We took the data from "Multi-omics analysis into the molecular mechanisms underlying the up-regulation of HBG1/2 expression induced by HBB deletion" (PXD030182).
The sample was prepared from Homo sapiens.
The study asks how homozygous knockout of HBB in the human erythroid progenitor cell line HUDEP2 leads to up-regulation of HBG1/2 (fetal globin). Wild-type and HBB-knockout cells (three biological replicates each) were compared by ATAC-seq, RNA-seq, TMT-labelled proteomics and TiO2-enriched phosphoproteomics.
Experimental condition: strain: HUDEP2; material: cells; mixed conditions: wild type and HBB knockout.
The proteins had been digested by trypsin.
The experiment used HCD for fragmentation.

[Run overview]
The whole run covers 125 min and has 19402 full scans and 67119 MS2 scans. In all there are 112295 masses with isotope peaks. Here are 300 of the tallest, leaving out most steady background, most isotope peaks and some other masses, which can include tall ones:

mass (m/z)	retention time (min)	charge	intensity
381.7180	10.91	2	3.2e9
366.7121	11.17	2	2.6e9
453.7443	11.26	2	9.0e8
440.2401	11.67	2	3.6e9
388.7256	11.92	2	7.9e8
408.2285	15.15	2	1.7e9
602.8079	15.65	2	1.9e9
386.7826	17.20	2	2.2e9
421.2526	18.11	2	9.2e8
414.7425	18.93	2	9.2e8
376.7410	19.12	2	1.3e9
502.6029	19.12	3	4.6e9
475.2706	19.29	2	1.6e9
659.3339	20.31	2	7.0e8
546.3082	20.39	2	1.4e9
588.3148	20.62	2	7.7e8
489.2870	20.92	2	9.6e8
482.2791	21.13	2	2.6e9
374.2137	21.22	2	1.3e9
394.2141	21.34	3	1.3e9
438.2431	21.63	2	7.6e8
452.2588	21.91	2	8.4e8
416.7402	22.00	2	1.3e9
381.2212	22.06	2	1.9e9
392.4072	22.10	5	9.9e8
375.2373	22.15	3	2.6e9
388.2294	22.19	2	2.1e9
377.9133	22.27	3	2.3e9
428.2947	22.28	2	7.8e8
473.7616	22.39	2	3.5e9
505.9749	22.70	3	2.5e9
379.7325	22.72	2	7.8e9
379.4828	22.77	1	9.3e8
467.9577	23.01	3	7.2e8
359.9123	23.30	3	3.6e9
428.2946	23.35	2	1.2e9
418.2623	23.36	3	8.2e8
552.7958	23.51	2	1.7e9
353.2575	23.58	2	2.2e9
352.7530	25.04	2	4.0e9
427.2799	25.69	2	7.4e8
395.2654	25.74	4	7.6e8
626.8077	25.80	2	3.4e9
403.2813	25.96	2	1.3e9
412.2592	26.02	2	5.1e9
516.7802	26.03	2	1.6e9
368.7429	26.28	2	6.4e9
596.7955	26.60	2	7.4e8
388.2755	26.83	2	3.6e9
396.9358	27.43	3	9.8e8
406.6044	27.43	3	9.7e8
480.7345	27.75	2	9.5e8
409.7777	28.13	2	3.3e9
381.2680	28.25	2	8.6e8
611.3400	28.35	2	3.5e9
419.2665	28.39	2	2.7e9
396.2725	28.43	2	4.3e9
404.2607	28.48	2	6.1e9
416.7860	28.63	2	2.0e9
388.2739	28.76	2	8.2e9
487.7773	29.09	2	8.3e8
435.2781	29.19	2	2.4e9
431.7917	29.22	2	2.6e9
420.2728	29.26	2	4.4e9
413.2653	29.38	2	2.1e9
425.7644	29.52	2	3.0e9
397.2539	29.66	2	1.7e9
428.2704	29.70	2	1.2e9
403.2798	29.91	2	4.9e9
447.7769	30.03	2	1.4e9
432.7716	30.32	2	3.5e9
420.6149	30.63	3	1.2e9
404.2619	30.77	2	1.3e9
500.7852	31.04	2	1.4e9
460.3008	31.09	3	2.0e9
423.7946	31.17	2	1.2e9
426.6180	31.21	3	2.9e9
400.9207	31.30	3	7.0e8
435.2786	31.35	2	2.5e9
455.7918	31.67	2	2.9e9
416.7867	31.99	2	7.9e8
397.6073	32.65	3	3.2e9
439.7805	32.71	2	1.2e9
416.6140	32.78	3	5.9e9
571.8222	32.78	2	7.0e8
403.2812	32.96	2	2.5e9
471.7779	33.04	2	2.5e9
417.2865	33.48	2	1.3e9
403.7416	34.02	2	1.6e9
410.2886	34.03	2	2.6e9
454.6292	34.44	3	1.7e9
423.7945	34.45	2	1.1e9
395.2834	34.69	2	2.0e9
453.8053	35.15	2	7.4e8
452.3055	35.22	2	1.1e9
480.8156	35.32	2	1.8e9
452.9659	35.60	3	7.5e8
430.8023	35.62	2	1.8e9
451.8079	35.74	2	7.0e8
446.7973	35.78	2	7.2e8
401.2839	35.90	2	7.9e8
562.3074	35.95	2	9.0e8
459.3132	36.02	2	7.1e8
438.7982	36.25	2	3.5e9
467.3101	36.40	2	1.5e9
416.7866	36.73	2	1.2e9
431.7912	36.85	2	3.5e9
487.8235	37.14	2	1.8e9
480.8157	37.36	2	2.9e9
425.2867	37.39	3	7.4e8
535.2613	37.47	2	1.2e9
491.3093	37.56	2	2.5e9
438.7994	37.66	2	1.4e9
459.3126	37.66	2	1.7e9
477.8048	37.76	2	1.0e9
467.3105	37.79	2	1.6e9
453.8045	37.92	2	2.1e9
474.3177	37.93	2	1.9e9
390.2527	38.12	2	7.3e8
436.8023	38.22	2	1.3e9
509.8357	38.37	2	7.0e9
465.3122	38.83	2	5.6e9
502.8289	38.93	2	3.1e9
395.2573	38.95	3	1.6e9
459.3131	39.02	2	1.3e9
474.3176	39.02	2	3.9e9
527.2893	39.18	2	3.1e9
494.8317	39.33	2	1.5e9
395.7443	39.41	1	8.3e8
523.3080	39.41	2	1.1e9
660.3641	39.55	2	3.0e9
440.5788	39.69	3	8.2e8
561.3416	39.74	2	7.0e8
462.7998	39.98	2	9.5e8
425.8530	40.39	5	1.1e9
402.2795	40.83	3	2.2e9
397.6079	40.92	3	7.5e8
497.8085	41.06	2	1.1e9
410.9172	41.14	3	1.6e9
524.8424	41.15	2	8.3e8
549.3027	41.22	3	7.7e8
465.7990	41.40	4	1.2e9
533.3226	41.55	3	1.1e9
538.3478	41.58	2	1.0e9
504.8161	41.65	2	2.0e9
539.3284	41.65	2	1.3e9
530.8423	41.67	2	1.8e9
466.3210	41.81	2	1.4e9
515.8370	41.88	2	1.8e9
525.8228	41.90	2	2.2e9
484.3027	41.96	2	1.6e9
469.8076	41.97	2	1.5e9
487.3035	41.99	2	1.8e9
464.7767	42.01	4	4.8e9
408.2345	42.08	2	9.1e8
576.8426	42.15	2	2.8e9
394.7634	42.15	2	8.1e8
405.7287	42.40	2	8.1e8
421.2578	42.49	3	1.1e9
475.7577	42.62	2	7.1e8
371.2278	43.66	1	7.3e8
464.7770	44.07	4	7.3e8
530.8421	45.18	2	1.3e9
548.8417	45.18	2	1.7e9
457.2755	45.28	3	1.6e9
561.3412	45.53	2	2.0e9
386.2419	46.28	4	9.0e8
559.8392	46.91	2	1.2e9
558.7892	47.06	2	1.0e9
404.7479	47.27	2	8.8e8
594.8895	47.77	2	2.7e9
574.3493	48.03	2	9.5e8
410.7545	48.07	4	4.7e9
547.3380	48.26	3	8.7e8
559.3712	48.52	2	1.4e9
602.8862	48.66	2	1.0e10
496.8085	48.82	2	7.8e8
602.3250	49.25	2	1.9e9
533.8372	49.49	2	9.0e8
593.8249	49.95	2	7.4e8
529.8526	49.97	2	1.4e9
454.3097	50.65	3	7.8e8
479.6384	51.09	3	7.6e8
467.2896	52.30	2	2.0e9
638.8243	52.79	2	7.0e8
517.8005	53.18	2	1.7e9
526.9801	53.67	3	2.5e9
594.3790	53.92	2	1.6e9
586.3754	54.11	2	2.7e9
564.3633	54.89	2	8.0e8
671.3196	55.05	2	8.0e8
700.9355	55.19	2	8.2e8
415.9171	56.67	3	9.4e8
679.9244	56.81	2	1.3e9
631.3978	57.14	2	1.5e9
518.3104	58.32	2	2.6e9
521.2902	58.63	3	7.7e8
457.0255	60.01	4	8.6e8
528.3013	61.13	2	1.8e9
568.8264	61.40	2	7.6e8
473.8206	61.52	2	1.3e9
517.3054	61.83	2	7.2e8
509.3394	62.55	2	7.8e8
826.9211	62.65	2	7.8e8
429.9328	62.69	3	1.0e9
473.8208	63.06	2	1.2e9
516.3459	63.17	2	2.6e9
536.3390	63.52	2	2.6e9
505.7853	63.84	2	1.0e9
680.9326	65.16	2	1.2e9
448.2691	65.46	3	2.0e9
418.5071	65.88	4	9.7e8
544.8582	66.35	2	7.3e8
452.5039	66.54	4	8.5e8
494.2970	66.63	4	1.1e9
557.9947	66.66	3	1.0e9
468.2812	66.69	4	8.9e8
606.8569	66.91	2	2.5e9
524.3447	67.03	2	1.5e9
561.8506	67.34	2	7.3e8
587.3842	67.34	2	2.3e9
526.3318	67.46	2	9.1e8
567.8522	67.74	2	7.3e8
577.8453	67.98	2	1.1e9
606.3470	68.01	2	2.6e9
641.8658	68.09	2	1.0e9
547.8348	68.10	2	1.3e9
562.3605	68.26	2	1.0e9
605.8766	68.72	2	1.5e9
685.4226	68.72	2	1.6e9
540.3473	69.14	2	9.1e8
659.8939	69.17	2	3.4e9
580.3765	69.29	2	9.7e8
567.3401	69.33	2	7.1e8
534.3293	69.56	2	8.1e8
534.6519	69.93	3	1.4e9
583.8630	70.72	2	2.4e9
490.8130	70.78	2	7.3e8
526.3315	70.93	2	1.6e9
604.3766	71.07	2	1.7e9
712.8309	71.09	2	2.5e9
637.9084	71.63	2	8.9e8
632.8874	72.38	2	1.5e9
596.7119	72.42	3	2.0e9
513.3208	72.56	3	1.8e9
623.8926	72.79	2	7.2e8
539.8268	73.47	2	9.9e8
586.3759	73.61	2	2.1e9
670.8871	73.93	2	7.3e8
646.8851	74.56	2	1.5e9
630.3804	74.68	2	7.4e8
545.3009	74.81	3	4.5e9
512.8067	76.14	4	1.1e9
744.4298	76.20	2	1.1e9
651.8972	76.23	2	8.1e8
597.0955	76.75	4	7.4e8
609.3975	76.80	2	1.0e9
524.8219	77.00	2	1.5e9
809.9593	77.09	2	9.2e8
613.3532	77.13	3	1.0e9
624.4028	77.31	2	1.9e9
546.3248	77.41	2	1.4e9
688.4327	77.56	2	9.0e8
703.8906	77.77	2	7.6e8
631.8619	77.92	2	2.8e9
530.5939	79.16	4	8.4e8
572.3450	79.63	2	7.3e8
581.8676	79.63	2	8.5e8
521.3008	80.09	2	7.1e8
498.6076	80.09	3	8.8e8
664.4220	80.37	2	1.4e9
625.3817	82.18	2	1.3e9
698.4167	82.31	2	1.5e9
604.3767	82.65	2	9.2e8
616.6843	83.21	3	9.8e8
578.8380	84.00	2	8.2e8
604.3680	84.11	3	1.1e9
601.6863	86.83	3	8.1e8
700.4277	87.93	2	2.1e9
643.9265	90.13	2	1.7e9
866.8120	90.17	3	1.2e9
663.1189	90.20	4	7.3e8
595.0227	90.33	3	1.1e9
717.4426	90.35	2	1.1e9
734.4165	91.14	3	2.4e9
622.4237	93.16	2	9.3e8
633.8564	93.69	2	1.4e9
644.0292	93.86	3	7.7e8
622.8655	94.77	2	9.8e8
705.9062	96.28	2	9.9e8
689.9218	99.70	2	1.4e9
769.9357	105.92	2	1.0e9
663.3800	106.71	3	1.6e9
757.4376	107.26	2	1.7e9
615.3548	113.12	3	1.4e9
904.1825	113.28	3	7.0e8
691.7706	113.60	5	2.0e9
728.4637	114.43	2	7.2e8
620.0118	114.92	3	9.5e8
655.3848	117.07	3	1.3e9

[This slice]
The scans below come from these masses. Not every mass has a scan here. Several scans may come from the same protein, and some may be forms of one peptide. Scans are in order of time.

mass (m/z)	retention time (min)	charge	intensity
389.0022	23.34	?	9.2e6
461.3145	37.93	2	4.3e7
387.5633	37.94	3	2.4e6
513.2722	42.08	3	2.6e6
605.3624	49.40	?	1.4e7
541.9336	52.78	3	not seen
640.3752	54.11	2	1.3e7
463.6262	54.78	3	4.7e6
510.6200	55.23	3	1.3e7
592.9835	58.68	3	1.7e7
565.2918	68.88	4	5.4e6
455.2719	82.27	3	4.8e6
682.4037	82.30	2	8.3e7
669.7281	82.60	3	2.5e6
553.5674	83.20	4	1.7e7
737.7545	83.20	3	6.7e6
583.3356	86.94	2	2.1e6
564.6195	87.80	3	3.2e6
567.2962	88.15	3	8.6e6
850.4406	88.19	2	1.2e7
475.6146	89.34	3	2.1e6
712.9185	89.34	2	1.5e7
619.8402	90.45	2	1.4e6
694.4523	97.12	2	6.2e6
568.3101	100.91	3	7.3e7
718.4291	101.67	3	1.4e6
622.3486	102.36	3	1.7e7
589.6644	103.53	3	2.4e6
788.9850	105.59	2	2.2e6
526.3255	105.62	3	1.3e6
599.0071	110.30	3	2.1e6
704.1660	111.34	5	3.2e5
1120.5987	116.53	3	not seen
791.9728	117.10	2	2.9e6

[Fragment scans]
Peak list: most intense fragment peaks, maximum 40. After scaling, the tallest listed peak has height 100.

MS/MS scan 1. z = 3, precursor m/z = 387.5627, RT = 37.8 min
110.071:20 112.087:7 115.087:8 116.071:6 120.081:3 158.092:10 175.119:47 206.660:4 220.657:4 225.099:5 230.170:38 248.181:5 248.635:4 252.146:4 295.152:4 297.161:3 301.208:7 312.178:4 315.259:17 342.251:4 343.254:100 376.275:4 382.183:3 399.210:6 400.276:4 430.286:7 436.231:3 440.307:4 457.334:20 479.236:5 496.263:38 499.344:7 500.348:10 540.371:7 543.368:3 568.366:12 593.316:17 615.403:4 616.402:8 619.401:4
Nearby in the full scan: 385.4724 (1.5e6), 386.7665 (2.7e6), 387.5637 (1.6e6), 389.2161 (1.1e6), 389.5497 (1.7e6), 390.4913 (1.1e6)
Peak assignments:
175.119,y1
312.178,y2
399.210,y3
496.263,y4
248.635,y4²⁺
593.316,y5
297.161,y5²⁺
343.254,b1
440.307,b2
568.366,b3
158.092,y1-NH3
295.152,y2-NH3
382.183,y3-NH3
479.236,y4-NH3
315.259,a1
540.371,a3
225.099,internal SH
110.071,immonium H
112.087,immonium R-NH3
230.170,tag ion
ID: [TMT6plex]-LPQPPSHR (very strong)

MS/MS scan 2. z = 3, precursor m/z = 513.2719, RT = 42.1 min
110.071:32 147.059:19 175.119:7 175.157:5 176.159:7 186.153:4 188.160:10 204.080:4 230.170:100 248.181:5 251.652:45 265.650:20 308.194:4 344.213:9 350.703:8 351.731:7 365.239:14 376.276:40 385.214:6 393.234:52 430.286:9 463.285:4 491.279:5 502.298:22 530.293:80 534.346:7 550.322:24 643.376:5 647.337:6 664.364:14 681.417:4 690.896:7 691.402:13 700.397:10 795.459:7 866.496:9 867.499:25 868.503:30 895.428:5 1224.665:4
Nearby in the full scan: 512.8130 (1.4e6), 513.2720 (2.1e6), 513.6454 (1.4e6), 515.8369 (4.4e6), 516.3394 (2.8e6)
Peak assignments:
376.276,y1
550.322,y2
664.364,y3
895.428,y5
393.234,b1
530.293,b2
265.650,b2²⁺
643.376,b3
700.397,b4
350.703,b4²⁺
647.337,y3-NH3
365.239,a1
502.298,a2
110.071,immonium H
230.170,tag ion
ID: [+229.1629]-YHLGC[+71.0371]NC[+71.0371]K[+229.1629] (strong)

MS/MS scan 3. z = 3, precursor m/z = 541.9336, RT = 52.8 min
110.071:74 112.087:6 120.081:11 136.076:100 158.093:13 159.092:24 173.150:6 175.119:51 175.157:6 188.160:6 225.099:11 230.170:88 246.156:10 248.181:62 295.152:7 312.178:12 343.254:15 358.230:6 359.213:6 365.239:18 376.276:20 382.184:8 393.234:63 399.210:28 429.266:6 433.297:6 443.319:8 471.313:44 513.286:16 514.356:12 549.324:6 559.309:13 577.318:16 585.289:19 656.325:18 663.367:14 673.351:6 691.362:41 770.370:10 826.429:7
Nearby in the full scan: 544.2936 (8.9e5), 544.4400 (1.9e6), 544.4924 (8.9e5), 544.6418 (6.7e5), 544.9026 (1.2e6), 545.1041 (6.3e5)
Peak assignments:
175.119,y1
312.178,y2
399.210,y3
585.289,y4
656.325,y5
770.370,y6
393.234,b1
577.318,b3
691.362,b4
158.093,y1-NH3
295.152,y2-NH3
382.184,y3-NH3
559.309,b3-H2O
673.351,b4-H2O
365.239,a1
549.324,a3
663.367,a4
225.099,internal SH
110.071,immonium H
112.087,immonium R-NH3
136.076,immonium Y
159.092,immonium W
230.170,tag ion
ID: [TMT6plex]-YPSNYNAWSHR (very strong)

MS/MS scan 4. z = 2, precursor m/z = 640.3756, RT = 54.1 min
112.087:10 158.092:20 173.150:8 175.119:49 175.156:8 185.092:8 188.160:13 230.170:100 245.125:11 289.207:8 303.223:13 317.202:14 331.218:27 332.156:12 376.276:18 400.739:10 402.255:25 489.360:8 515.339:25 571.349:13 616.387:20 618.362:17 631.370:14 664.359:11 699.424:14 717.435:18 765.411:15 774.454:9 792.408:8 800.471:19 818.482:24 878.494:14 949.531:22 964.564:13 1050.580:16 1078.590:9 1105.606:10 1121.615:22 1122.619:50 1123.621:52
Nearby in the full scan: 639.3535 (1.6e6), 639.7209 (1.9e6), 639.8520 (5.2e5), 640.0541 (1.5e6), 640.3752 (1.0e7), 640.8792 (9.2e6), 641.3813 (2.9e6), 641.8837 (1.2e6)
Peak assignments:
175.119,y1
664.359,y6
765.411,y7
878.494,y8
949.531,y9
331.218,b1
402.255,b2
515.339,b3
616.387,b4
717.435,b5
818.482,b6
158.092,y1-NH3
245.125,y2-NH3
332.156,y3-NH3
699.424,b5-H2O
800.471,b6-H2O
303.223,a1
631.370,prec-H2O²⁺
112.087,immonium R-NH3
230.170,tag ion
ID: [TMT6plex]-TALTTTISSR (very strong)

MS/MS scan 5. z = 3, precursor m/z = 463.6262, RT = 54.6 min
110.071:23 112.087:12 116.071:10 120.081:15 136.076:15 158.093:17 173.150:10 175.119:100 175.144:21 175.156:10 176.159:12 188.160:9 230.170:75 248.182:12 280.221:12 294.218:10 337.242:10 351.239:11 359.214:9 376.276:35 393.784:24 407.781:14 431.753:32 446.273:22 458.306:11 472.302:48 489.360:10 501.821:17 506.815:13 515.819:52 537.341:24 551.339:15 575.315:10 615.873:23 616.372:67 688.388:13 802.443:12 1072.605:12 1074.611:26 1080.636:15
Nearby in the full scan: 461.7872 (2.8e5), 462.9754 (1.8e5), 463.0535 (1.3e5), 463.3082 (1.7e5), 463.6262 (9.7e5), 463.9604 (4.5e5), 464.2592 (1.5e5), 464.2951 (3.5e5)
Peak assignments:
175.119,y1
446.273,y4
575.315,y5
802.443,y7
294.218,b1²⁺
351.239,b2²⁺
407.781,b3²⁺
472.302,b4²⁺
515.819,b5²⁺
551.339,b6²⁺
158.093,y1-NH3
506.815,b5-H2O²⁺
112.087,immonium R-NH3
230.170,tag ion
ID: [TMT6plex]-K[TMT6plex]NLESALR (very strong)

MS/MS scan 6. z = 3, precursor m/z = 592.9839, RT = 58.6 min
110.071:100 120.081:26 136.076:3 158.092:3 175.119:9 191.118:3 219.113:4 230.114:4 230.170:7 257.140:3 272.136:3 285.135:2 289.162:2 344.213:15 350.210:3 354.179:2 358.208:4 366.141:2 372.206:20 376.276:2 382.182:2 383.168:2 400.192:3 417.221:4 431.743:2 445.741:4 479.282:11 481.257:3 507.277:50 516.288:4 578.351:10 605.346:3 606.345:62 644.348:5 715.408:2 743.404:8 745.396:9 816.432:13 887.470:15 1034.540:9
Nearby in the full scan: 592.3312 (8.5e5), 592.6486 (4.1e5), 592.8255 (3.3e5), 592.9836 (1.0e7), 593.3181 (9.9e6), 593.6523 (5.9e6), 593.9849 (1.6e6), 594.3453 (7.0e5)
Peak assignments:
175.119,y1
289.162,y2
417.221,y3
516.288,y4
644.348,y5
745.396,y6
816.432,y7
887.470,y8
1034.540,y9
344.213,b1
507.277,b2
606.345,b3
743.404,b4
372.206,b4²⁺
445.741,b5²⁺
481.257,b6²⁺
158.092,y1-NH3
272.136,y2-NH3
400.192,y3-NH3
479.282,a2
578.351,a3
715.408,a4
191.118,internal FA-CO
219.113,internal FA
230.114,internal TQ
257.140,internal HF-CO
285.135,internal HF
110.071,immonium H
120.081,immonium F
136.076,immonium Y
230.170,tag ion
ID: [TMT6plex]-NYVHFAATQVQNR (very strong)

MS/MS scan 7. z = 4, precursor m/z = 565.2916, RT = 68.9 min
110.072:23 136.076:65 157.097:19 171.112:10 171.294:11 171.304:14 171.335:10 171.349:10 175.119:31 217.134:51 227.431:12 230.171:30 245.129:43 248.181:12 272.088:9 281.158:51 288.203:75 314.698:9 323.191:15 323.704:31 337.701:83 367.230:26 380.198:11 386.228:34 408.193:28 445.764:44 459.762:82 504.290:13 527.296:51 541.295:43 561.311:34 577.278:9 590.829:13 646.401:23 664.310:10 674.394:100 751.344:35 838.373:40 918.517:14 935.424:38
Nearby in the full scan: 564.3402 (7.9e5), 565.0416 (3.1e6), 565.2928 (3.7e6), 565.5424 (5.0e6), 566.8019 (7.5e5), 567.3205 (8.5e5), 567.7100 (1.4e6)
Peak assignments:
175.119,y1
288.203,y2
577.278,y4
664.310,y5
751.344,y6
838.373,y7
935.424,y8
367.230,b1
504.290,b2
561.311,b3
281.158,b3²⁺
674.394,b4
337.701,b4²⁺
386.228,b5²⁺
918.517,b6
459.762,b6²⁺
541.295,b7²⁺
590.829,b8²⁺
646.401,a4
171.112,internal GI
217.134,internal PF-CO
245.129,internal PF
408.193,internal PFY
110.072,immonium H
136.076,immonium Y
230.171,tag ion
ID: [+229.1629]-HHGIPFYVAAPSSSC[+71.0371]DLR at M+1 (strong)

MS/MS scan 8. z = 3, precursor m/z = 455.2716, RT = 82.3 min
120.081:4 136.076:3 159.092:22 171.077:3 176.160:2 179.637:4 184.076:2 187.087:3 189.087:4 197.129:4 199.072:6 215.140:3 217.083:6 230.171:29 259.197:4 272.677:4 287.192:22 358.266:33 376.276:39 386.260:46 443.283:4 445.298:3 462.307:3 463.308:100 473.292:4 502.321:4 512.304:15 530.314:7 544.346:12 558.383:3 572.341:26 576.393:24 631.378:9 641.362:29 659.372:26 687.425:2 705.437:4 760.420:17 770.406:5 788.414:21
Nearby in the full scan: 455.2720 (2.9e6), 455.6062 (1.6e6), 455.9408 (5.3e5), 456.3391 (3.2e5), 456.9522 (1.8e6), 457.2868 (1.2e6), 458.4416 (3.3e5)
Peak assignments:
376.276,y1
463.308,y2
576.393,y3
705.437,y4
287.192,b1
386.260,b2
572.341,b3
659.372,b4
788.414,b5
445.298,y2-H2O
558.383,y3-H2O
687.425,y4-H2O
641.362,b4-H2O
770.406,b5-H2O
259.197,a1
358.266,a2
544.346,a3
631.378,a4
760.420,a5
189.087,internal SE-CO
199.072,internal SE-H2O
217.083,internal SE
159.092,immonium W
230.171,tag ion
ID: [TMT6plex]-GVWSELSK[TMT6plex] (very strong)

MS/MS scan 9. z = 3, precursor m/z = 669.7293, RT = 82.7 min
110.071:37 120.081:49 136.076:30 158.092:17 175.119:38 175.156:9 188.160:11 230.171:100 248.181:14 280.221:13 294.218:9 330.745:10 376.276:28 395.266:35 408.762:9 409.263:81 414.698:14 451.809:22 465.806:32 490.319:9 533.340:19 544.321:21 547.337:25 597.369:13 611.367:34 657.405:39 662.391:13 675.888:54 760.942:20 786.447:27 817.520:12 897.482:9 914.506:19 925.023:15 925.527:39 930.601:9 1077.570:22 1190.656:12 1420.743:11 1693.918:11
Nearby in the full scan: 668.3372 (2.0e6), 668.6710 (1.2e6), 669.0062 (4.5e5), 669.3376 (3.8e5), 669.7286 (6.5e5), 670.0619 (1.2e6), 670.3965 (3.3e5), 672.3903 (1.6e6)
Peak assignments:
175.119,y1
544.321,y5
657.405,y6
786.447,y7
914.506,y8
1077.570,y9
1190.656,y10
1420.743,y12
294.218,b1²⁺
817.520,b3
409.263,b3²⁺
930.601,b4
465.806,b4²⁺
547.337,b5²⁺
611.367,b6²⁺
675.888,b7²⁺
760.942,b9²⁺
158.092,y1-NH3
897.482,y8-NH3
136.076,immonium Y
230.171,tag ion
ID: [TMT6plex]-K[TMT6plex]TELYQELGLQAR (very strong)

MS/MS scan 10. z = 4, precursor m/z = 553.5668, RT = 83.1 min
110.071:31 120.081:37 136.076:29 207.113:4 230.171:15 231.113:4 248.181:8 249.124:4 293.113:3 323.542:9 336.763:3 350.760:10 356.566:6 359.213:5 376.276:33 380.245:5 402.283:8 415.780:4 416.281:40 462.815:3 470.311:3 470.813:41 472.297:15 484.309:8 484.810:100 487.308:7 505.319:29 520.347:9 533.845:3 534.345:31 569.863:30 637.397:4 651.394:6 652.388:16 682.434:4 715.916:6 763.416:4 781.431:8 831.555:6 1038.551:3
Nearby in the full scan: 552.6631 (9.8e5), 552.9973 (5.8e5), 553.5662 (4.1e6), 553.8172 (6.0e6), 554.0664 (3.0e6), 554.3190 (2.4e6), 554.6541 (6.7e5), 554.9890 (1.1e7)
Peak assignments:
376.276,y1
505.319,y2
652.388,y3
781.431,y4
350.760,b2²⁺
831.555,b3
416.281,b3²⁺
484.810,b4²⁺
323.542,b4³⁺
534.345,b5²⁺
356.566,b5³⁺
569.863,b6²⁺
380.245,b6³⁺
651.394,b7²⁺
715.916,b8²⁺
487.308,y2-H2O
763.416,y4-H2O
293.113,internal YE
110.071,immonium H
120.081,immonium F
136.076,immonium Y
230.171,tag ion
ID: [TMT6plex]-K[TMT6plex]LMHVAYEEFEK[TMT6plex] (very strong)

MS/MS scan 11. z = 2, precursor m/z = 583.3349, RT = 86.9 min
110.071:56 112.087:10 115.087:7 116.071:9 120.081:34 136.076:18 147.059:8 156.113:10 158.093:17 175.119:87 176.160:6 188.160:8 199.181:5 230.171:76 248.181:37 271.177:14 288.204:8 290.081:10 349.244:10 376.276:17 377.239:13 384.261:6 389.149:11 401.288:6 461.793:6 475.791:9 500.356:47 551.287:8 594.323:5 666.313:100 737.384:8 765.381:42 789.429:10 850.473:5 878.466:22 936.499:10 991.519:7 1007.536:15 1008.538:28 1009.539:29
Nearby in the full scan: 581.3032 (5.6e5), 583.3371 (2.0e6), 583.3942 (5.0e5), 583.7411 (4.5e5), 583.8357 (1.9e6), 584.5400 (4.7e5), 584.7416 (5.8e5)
Peak assignments:
175.119,y1
288.204,y2
401.288,y3
500.356,y4
789.429,y6
377.239,b1
551.287,b2
666.313,b3
765.381,b4
878.466,b5
158.093,y1-NH3
271.177,y2-NH3
384.261,y3-NH3
349.244,a1
737.384,a4
850.473,a5
290.081,internal C[+71.0371]D
389.149,internal C[+71.0371]DV
112.087,immonium R-NH3
120.081,immonium F
230.171,tag ion
ID: [+229.1629]-FC[+71.0371]DVLLR (strong)

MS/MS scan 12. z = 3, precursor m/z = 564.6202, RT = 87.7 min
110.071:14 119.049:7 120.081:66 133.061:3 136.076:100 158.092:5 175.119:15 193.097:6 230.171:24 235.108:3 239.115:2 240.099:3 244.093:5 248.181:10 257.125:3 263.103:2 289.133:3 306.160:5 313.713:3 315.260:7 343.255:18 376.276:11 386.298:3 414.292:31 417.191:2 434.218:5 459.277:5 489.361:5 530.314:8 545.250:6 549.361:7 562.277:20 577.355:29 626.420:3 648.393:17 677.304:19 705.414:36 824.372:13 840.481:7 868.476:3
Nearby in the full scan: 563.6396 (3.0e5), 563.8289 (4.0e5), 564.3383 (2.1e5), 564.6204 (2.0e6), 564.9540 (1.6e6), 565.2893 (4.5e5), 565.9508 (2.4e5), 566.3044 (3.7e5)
Peak assignments:
175.119,y1
306.160,y2
434.218,y3
562.277,y4
677.304,y5
824.372,y6
343.255,b1
414.292,b2
577.355,b3
648.393,b4
705.414,b5
868.476,b6
158.092,y1-NH3
289.133,y2-NH3
417.191,y3-NH3
545.250,y4-NH3
315.260,a1
386.298,a2
549.361,a3
840.481,a6
235.108,internal AY
244.093,internal DQ
257.125,internal QQ
263.103,internal FD
120.081,immonium F
136.076,immonium Y
230.171,tag ion
ID: [TMT6plex]-IAYAGYFDQQMR (very strong)

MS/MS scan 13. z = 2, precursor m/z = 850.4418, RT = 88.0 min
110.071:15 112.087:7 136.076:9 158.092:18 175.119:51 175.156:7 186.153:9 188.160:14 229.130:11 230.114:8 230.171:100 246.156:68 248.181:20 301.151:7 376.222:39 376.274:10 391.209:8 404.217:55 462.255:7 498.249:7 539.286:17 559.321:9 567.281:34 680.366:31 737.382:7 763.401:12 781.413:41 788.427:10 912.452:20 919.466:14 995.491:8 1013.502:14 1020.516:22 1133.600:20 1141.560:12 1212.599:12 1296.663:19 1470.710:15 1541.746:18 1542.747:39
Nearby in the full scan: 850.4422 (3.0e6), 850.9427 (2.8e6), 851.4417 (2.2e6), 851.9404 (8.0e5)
Peak assignments:
175.119,y1
246.156,y2
559.321,y5
788.427,y7
919.466,y8
1020.516,y9
1133.600,y10
1296.663,y11
404.217,b1
567.281,b2
680.366,b3
781.413,b4
912.452,b5
1013.502,b6
1141.560,b7
1212.599,b8
158.092,y1-NH3
229.130,y2-NH3
763.401,b4-H2O
995.491,b6-H2O
376.222,a1
539.286,a2
230.114,internal TQ
301.151,internal TQA
112.087,immonium R-NH3
136.076,immonium Y
230.171,tag ion
ID: [+229.1629]-C[+71.0371]YLTMTQALEAR (strong)

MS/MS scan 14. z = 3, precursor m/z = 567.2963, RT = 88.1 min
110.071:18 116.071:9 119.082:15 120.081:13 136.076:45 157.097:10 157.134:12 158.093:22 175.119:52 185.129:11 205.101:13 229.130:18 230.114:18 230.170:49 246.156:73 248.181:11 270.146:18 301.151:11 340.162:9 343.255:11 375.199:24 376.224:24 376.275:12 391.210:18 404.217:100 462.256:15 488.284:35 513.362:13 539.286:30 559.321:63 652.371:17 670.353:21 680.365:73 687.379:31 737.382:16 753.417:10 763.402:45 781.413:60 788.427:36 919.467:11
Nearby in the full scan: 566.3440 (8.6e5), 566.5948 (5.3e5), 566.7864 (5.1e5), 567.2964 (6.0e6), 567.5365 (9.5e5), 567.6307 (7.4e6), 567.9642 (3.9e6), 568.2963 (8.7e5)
The same neutral mass as scan 13, in a different charge state and at about the same time. The peaks in common include scan 13's b1, b3, b4, y1, y2, y5, y7 and y8.
Peak assignments:
175.119,y1
246.156,y2
375.199,y3
488.284,y4
559.321,y5
687.379,y6
788.427,y7
919.467,y8
404.217,b1
680.365,b3
781.413,b4
158.093,y1-NH3
229.130,y2-NH3
670.353,y6-NH3
763.402,b4-H2O
376.224,a1
539.286,a2
652.371,a3
753.417,a4
157.134,internal AL-CO
185.129,internal AL
230.114,internal TQ
301.151,internal TQA
136.076,immonium Y
230.170,tag ion
ID: [+229.1629]-C[+71.0371]YLTMTQALEAR (strong)

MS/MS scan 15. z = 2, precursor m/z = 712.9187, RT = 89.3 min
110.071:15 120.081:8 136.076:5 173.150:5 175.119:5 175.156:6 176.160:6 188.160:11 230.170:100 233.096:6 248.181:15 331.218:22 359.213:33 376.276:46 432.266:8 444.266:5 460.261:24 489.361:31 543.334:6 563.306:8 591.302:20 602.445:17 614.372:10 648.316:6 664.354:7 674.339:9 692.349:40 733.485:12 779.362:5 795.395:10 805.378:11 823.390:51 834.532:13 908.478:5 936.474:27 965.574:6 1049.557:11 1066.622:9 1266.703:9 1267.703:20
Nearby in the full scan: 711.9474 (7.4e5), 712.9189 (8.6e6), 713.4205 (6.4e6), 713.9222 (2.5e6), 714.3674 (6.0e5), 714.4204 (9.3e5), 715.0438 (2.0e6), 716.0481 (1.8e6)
Peak assignments:
376.276,y1
489.361,y2
602.445,y3
733.485,y4
834.532,y5
965.574,y6
1066.622,y7
359.213,b1
460.261,b2
591.302,b3
692.349,b4
823.390,b5
936.474,b6
1049.557,b7
674.339,b4-H2O
805.378,b5-H2O
331.218,a1
432.266,a2
563.306,a3
664.354,a4
795.395,a5
908.478,a6
233.096,internal TM
230.170,tag ion
ID: [TMT6plex]-ETMTMILK[TMT6plex] (very strong)

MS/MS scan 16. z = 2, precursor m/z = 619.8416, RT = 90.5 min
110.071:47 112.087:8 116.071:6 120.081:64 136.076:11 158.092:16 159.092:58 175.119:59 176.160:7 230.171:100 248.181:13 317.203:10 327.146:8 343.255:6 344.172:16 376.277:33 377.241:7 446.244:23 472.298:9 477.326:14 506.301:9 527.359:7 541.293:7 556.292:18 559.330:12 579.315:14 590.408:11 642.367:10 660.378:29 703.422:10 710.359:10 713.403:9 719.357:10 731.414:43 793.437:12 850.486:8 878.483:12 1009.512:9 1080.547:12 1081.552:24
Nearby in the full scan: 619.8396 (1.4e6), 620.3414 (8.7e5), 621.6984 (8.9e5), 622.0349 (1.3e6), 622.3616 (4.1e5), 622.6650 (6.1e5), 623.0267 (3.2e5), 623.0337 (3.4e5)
Peak assignments:
175.119,y1
793.437,y6
317.203,b1
446.244,b2
559.330,b3
660.378,b4
731.414,b5
878.483,b6
158.092,y1-NH3
344.172,y2-NH3
642.367,b4-H2O
713.403,b5-H2O
703.422,a5
850.486,a6
112.087,immonium R-NH3
120.081,immonium F
159.092,immonium W
230.171,tag ion
ID: [TMT6plex]-SELTAFWR (very strong)

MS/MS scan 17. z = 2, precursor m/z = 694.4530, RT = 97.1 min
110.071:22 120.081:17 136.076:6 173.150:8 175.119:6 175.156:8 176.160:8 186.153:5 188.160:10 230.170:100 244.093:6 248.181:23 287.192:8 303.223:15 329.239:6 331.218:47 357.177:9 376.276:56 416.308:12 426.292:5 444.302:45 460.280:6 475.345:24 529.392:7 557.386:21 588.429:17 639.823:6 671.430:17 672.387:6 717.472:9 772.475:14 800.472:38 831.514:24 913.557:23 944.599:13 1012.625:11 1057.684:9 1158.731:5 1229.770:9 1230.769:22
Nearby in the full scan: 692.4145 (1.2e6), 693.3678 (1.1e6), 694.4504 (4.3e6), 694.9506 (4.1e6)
Peak assignments:
376.276,y1
475.345,y2
588.429,y3
717.472,y4
831.514,y5
944.599,y6
1057.684,y7
331.218,b1
444.302,b2
557.386,b3
671.430,b4
800.472,b5
913.557,b6
1012.625,b7
426.292,b2-H2O
303.223,a1
416.308,a2
529.392,a3
772.475,a5
244.093,internal NE
357.177,internal INE
230.170,tag ion
ID: [TMT6plex]-TLINELVK[TMT6plex] (very strong)

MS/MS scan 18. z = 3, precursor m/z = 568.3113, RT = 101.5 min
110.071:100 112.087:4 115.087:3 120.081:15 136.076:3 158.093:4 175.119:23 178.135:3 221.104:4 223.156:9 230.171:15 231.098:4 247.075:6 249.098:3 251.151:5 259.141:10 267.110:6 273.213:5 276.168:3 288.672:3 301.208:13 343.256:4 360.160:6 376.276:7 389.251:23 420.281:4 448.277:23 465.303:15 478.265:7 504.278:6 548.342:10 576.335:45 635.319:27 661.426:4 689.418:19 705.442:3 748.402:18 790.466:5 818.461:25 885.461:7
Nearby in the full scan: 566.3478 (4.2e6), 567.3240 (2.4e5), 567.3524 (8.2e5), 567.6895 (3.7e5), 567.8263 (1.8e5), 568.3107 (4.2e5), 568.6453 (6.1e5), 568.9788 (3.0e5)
Peak assignments:
175.119,y1
276.168,y2
389.251,y3
504.278,y4
635.319,y5
748.402,y6
885.461,y7
301.208,b1
448.277,b2
576.335,b3
689.418,b4
818.461,b5
478.265,b6²⁺
158.093,y1-NH3
259.141,y2-NH3
273.213,a1
420.281,a2
548.342,a3
661.426,a4
790.466,a5
223.156,internal HI-CO
247.075,internal MD
249.098,internal EH-H2O
251.151,internal HI
267.110,internal EH
360.160,internal IMD
110.071,immonium H
112.087,immonium R-NH3
120.081,immonium F
230.171,tag ion
ID: [TMT6plex]-AFQLEHIMDLTR (very strong)

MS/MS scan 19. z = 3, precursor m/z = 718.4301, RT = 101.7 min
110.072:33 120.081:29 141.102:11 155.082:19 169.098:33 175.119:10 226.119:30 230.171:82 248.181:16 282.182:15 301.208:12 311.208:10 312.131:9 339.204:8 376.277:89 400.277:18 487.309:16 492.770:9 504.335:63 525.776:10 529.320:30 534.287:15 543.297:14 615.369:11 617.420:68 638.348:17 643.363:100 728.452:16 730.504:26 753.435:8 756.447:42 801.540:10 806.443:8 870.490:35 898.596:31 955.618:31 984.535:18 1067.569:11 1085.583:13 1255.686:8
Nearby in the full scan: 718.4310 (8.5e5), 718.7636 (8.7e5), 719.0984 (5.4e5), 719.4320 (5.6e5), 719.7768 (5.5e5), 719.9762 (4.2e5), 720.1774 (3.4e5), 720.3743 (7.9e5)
Peak assignments:
376.277,y1
504.335,y2
617.420,y3
730.504,y4
801.540,y5
898.596,y6
955.618,y7
301.208,b1
400.277,b2
529.320,b3
643.363,b4
756.447,b5
870.490,b6
984.535,b7
1085.583,b8
1255.686,b10
487.309,y2-NH3
1067.569,b8-H2O
615.369,a4
728.452,a5
141.102,internal PA-CO
155.082,internal GP
169.098,internal PA
226.119,internal GPA
282.182,internal PAL
339.204,internal LGPA
230.171,tag ion
ID: [TMT6plex]-AVENINNTLGPALLQK[TMT6plex] (very strong)

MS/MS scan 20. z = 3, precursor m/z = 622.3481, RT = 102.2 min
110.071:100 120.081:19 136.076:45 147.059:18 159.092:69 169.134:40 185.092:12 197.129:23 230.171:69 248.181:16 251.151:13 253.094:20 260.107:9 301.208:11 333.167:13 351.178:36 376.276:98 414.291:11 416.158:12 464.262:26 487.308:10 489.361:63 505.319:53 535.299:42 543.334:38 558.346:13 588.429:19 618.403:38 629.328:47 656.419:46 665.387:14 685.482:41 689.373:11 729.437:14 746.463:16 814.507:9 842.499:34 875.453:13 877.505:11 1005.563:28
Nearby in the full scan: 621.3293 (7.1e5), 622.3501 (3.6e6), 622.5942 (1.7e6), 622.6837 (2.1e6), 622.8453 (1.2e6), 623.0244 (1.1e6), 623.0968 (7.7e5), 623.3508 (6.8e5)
Peak assignments:
376.276,y1
505.319,y2
618.403,y3
746.463,y4
877.505,y5
351.178,b3
464.262,b4
535.299,b5
689.373,b7
875.453,b8
487.308,y2-H2O
729.437,y4-NH3
333.167,b3-H2O
251.151,internal HL
260.107,internal MQ
110.071,immonium H
159.092,immonium W
230.171,tag ion
ID: NVHLAPGWLMQLEK[TMT6plex] (very strong)

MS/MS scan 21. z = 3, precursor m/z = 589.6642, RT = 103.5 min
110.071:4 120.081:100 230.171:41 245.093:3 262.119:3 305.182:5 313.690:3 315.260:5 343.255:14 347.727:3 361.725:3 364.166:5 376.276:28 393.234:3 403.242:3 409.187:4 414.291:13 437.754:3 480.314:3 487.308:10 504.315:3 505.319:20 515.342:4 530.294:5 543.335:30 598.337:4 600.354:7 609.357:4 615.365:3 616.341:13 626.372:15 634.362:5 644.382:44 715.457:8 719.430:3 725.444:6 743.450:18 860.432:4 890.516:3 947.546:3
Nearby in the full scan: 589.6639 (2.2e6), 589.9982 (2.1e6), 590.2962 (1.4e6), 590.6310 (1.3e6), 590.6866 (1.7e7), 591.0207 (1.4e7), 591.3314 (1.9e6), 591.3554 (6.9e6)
Peak assignments:
376.276,y1
505.319,y2
343.255,b1
414.291,b2
543.335,b3
644.382,b4
743.450,b5
890.516,b6
487.308,y2-H2O
615.365,y3-H2O
860.432,y5-NH3
626.372,b4-H2O
725.444,b5-H2O
315.260,a1
515.342,a3
715.457,a5
245.093,internal FN[Ammonia-loss]
120.081,immonium F
230.171,tag ion
ID: [TMT6plex]-LAETVFN[Ammonia-loss]FQEK[TMT6plex] (weak); alternatively [TMT6plex]-LAETVFNFQ[Ammonia-loss]EK[TMT6plex] (very weak)

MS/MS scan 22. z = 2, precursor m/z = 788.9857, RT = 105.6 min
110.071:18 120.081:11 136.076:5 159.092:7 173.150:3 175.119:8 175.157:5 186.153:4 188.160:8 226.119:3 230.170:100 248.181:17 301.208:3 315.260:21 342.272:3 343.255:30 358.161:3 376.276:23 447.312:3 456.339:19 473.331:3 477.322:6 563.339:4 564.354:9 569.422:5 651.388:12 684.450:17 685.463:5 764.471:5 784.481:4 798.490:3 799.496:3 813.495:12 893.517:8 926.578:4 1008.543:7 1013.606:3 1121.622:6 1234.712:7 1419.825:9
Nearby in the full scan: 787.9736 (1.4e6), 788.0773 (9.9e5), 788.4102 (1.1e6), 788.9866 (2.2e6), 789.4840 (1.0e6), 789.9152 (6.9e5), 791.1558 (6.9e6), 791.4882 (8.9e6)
Peak assignments:
376.276,y1
477.322,y2
564.354,y3
651.388,y4
764.471,y5
893.517,y6
1008.543,y7
1121.622,y8
1234.712,y9
343.255,b1
456.339,b2
569.422,b3
684.450,b4
813.495,b5
926.578,b6
1013.606,b7
315.260,a1
358.161,internal LDE
230.170,tag ion
ID: [TMT6plex]-ILLDELSSTK[TMT6plex] (very strong)

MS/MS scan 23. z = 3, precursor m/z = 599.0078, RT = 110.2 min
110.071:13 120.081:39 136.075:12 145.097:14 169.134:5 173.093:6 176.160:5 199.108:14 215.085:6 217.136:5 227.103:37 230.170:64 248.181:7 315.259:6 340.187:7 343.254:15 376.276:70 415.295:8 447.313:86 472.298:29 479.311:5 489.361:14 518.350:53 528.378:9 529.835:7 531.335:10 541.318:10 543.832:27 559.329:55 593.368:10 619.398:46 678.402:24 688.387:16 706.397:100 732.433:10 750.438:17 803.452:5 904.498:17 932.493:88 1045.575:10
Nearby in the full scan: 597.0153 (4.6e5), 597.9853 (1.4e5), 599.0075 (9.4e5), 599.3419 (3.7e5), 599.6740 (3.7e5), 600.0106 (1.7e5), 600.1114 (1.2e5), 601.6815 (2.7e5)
Peak assignments:
376.276,y1
447.313,y2
518.350,y3
619.398,y4
750.438,y5
343.254,b1
472.298,b2
559.329,b3
706.397,b4
803.452,b5
932.493,b6
1045.575,b7
732.433,y5-H2O
541.318,b3-H2O
688.387,b4-H2O
315.259,a1
531.335,a3
678.402,a4
904.498,a6
145.097,internal TA-CO
173.093,internal TA
199.108,internal PE-CO
227.103,internal PE
340.187,internal PEL
120.081,immonium F
230.170,tag ion
ID: [TMT6plex]-LESFPELMTAAK[TMT6plex] (very strong)

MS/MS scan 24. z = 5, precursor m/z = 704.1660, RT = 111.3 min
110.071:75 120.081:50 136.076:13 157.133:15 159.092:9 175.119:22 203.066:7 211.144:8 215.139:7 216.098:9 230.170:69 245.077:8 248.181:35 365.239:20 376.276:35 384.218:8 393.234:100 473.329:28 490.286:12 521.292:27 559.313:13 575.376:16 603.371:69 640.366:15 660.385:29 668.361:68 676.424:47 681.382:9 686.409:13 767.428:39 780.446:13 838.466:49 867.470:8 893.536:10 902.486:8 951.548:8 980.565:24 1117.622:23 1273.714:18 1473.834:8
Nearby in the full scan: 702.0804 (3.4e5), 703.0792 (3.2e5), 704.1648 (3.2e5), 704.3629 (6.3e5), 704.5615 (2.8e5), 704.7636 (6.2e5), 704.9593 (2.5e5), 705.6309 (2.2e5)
Peak assignments:
175.119,y1
681.382,y5
780.446,y6
893.536,y7
980.565,y8
1117.622,y9
559.313,y9²⁺
1273.714,y11
1473.834,y13
902.486,y16²⁺
521.292,b3
668.361,b4
767.428,b5
838.466,b6
951.548,b7
640.366,a4
203.066,internal SD
215.139,internal IT
216.098,internal SQ
245.077,internal DE
110.071,immonium H
120.081,immonium F
230.170,tag ion
ID: [TMT6plex]-GFSFVAITSDDESQAMQTVGVHSIVQQLHR (strong)

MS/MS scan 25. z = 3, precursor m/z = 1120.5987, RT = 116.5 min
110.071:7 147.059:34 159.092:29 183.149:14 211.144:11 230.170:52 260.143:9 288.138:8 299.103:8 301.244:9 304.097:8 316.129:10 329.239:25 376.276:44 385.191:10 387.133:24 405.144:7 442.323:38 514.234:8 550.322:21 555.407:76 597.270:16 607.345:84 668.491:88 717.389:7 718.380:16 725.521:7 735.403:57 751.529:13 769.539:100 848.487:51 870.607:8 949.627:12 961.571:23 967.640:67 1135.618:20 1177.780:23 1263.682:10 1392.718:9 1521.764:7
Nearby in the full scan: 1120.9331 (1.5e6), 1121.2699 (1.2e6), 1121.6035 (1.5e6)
Peak assignments:
376.276,y1
550.322,y2
607.345,y3
735.403,y4
848.487,y5
961.571,y6
1135.618,y7
1263.682,y8
1392.718,y9
1521.764,y10
329.239,b1
442.323,b2
555.407,b3
668.491,b4
769.539,b5
967.640,b7
1177.780,b9
717.389,y4-H2O
718.380,y4-NH3
751.529,b5-H2O
949.627,b7-H2O
301.244,a1
183.149,internal PL-CO
211.144,internal PL
260.143,internal LC[+71.0371]-CO
288.138,internal LC[+71.0371]
304.097,internal C[+71.0371]E
316.129,internal WE
385.191,internal PLC[+71.0371]
387.133,internal C[+71.0371]ET-H2O
405.144,internal C[+71.0371]ET
514.234,internal PLC[+71.0371]E
159.092,immonium W
230.170,tag ion
ID: [+229.1629]-VILITPTPLC[+71.0371]ETAWEEQC[+71.0371]IIQGC[+71.0371]K[+229.1629] (strong)

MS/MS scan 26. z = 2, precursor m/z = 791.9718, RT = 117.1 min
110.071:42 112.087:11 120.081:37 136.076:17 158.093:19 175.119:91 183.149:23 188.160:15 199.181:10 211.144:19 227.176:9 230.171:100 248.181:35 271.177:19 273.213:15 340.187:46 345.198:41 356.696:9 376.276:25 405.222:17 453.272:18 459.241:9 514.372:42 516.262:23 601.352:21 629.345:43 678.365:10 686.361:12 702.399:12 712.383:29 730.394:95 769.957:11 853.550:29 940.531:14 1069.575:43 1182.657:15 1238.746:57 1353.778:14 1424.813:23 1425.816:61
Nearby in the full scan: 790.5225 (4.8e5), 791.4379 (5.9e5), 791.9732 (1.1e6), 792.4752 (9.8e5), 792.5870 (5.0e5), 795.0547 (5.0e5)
Peak assignments:
175.119,y1
514.372,y4
853.550,y7
1238.746,y12
345.198,b1
459.241,b3
516.262,b4
629.345,b5
730.394,b6
940.531,b8
1069.575,b9
1182.657,b10
158.093,y1-NH3
271.177,y2-NH3
712.383,b6-H2O
601.352,a5
702.399,a6
183.149,internal PL-CO
199.181,internal LL-CO
211.144,internal PL
227.176,internal LL
340.187,internal PLE
453.272,internal PLEL
112.087,immonium R-NH3
230.171,tag ion
ID: [TMT6plex]-DGGGLTPLELLLR (very strong)

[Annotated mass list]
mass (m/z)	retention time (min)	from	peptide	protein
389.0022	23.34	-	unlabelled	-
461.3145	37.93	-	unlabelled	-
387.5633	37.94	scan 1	[TMT6plex]-LPQPPSHR	DYNC1H1
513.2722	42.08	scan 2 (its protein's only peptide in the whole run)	[+229.1629]-YHLGC[+71.0371]NC[+71.0371]K[+229.1629]	TIMP3 (rests on one peptide)
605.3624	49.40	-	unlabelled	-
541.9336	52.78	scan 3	[TMT6plex]-YPSNYNAWSHR	PTAR1
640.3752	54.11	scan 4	[TMT6plex]-TALTTTISSR	MRI1
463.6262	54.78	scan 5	[TMT6plex]-K[TMT6plex]NLESALR	DYNC1H1
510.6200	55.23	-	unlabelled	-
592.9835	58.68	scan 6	[TMT6plex]-NYVHFAATQVQNR	TRIM33
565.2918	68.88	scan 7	[+229.1629]-HHGIPFYVAAPSSSC[+71.0371]DLR at M+1	MRI1
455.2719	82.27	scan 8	[TMT6plex]-GVWSELSK[TMT6plex]	DYNC1H1
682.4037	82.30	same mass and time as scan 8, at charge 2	[TMT6plex]-GVWSELSK[TMT6plex]	DYNC1H1
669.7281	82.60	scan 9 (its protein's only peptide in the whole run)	[TMT6plex]-K[TMT6plex]TELYQELGLQAR	MRS2 (rests on one peptide)
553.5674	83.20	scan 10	[TMT6plex]-K[TMT6plex]LMHVAYEEFEK[TMT6plex]	DYNC1H1
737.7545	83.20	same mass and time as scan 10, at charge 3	[TMT6plex]-K[TMT6plex]LMHVAYEEFEK[TMT6plex]	DYNC1H1
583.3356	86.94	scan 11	[+229.1629]-FC[+71.0371]DVLLR	PATZ1
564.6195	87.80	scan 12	[TMT6plex]-IAYAGYFDQQMR	DYNC1H1
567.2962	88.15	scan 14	[+229.1629]-C[+71.0371]YLTMTQALEAR	DYNC1H1
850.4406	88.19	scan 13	[+229.1629]-C[+71.0371]YLTMTQALEAR	DYNC1H1
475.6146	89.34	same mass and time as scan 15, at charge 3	[TMT6plex]-ETMTMILK[TMT6plex]	RPS6KA3
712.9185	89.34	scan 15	[TMT6plex]-ETMTMILK[TMT6plex]	RPS6KA3
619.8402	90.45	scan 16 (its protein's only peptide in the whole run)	[TMT6plex]-SELTAFWR	C9orf72 (rests on one peptide)
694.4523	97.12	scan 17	[TMT6plex]-TLINELVK[TMT6plex]	DYNC1H1
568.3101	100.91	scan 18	[TMT6plex]-AFQLEHIMDLTR	DYNC1H1
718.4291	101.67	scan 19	[TMT6plex]-AVENINNTLGPALLQK[TMT6plex]	ENO3
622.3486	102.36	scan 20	NVHLAPGWLMQLEK[TMT6plex]	DYNC1H1
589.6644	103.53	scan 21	[TMT6plex]-LAETVFN[Ammonia-loss]FQEK[TMT6plex] (only a guess)	DYNC1H1, if the peptide is right
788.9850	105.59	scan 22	[TMT6plex]-ILLDELSSTK[TMT6plex]	PTAR1
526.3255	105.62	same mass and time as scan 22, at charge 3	[TMT6plex]-ILLDELSSTK[TMT6plex]	PTAR1
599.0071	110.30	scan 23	[TMT6plex]-LESFPELMTAAK[TMT6plex]	PATZ1
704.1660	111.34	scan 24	[TMT6plex]-GFSFVAITSDDESQAMQTVGVHSIVQQLHR	RPS6KA3
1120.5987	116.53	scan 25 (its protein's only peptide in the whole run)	[+229.1629]-VILITPTPLC[+71.0371]ETAWEEQC[+71.0371]IIQGC[+71.0371]K[+229.1629]	IAH1 (rests on one peptide)
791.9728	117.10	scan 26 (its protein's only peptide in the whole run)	[TMT6plex]-DGGGLTPLELLLR	ANKRD9 (rests on one peptide)

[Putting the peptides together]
- Scans 1, 5, 8, 10, 12, 13, 14, 17, 18 and 20: 9 peptides of Cytoplasmic dynein 1 heavy chain 1 (DYNC1H1, Q14204). These scans cover residues 400-411, 1331-1338, 1888-1899, 2440-2451, 3133-3140, 3514-3525, 3621-3628, 4098-4111 and 4450-4457 of its 4646 residues. Scan 21 may belong here too.
- Scans 3 and 22: 2 peptides of Protein prenyltransferase alpha subunit repeat-containing protein 1 (PTAR1, Q7Z6K3). These scans cover residues 191-201 and 215-224 of its 402 residues.
- Scans 4 and 7: 2 peptides of Methylthioribose-1-phosphate isomerase (MRI1, Q9BV20). These scans cover residues 271-288 and 351-360 of its 369 residues.
- Scans 11 and 23: 2 peptides of POZ-, AT hook-, and zinc finger-containing protein 1 (PATZ1, Q9HBE1). These scans cover residues 40-46 and 130-141 of its 687 residues.
- Scans 15 and 24: 2 peptides of Ribosomal protein S6 kinase alpha-3 (RPS6KA3, P51812). These scans cover residues 275-282 and 384-413 of its 740 residues.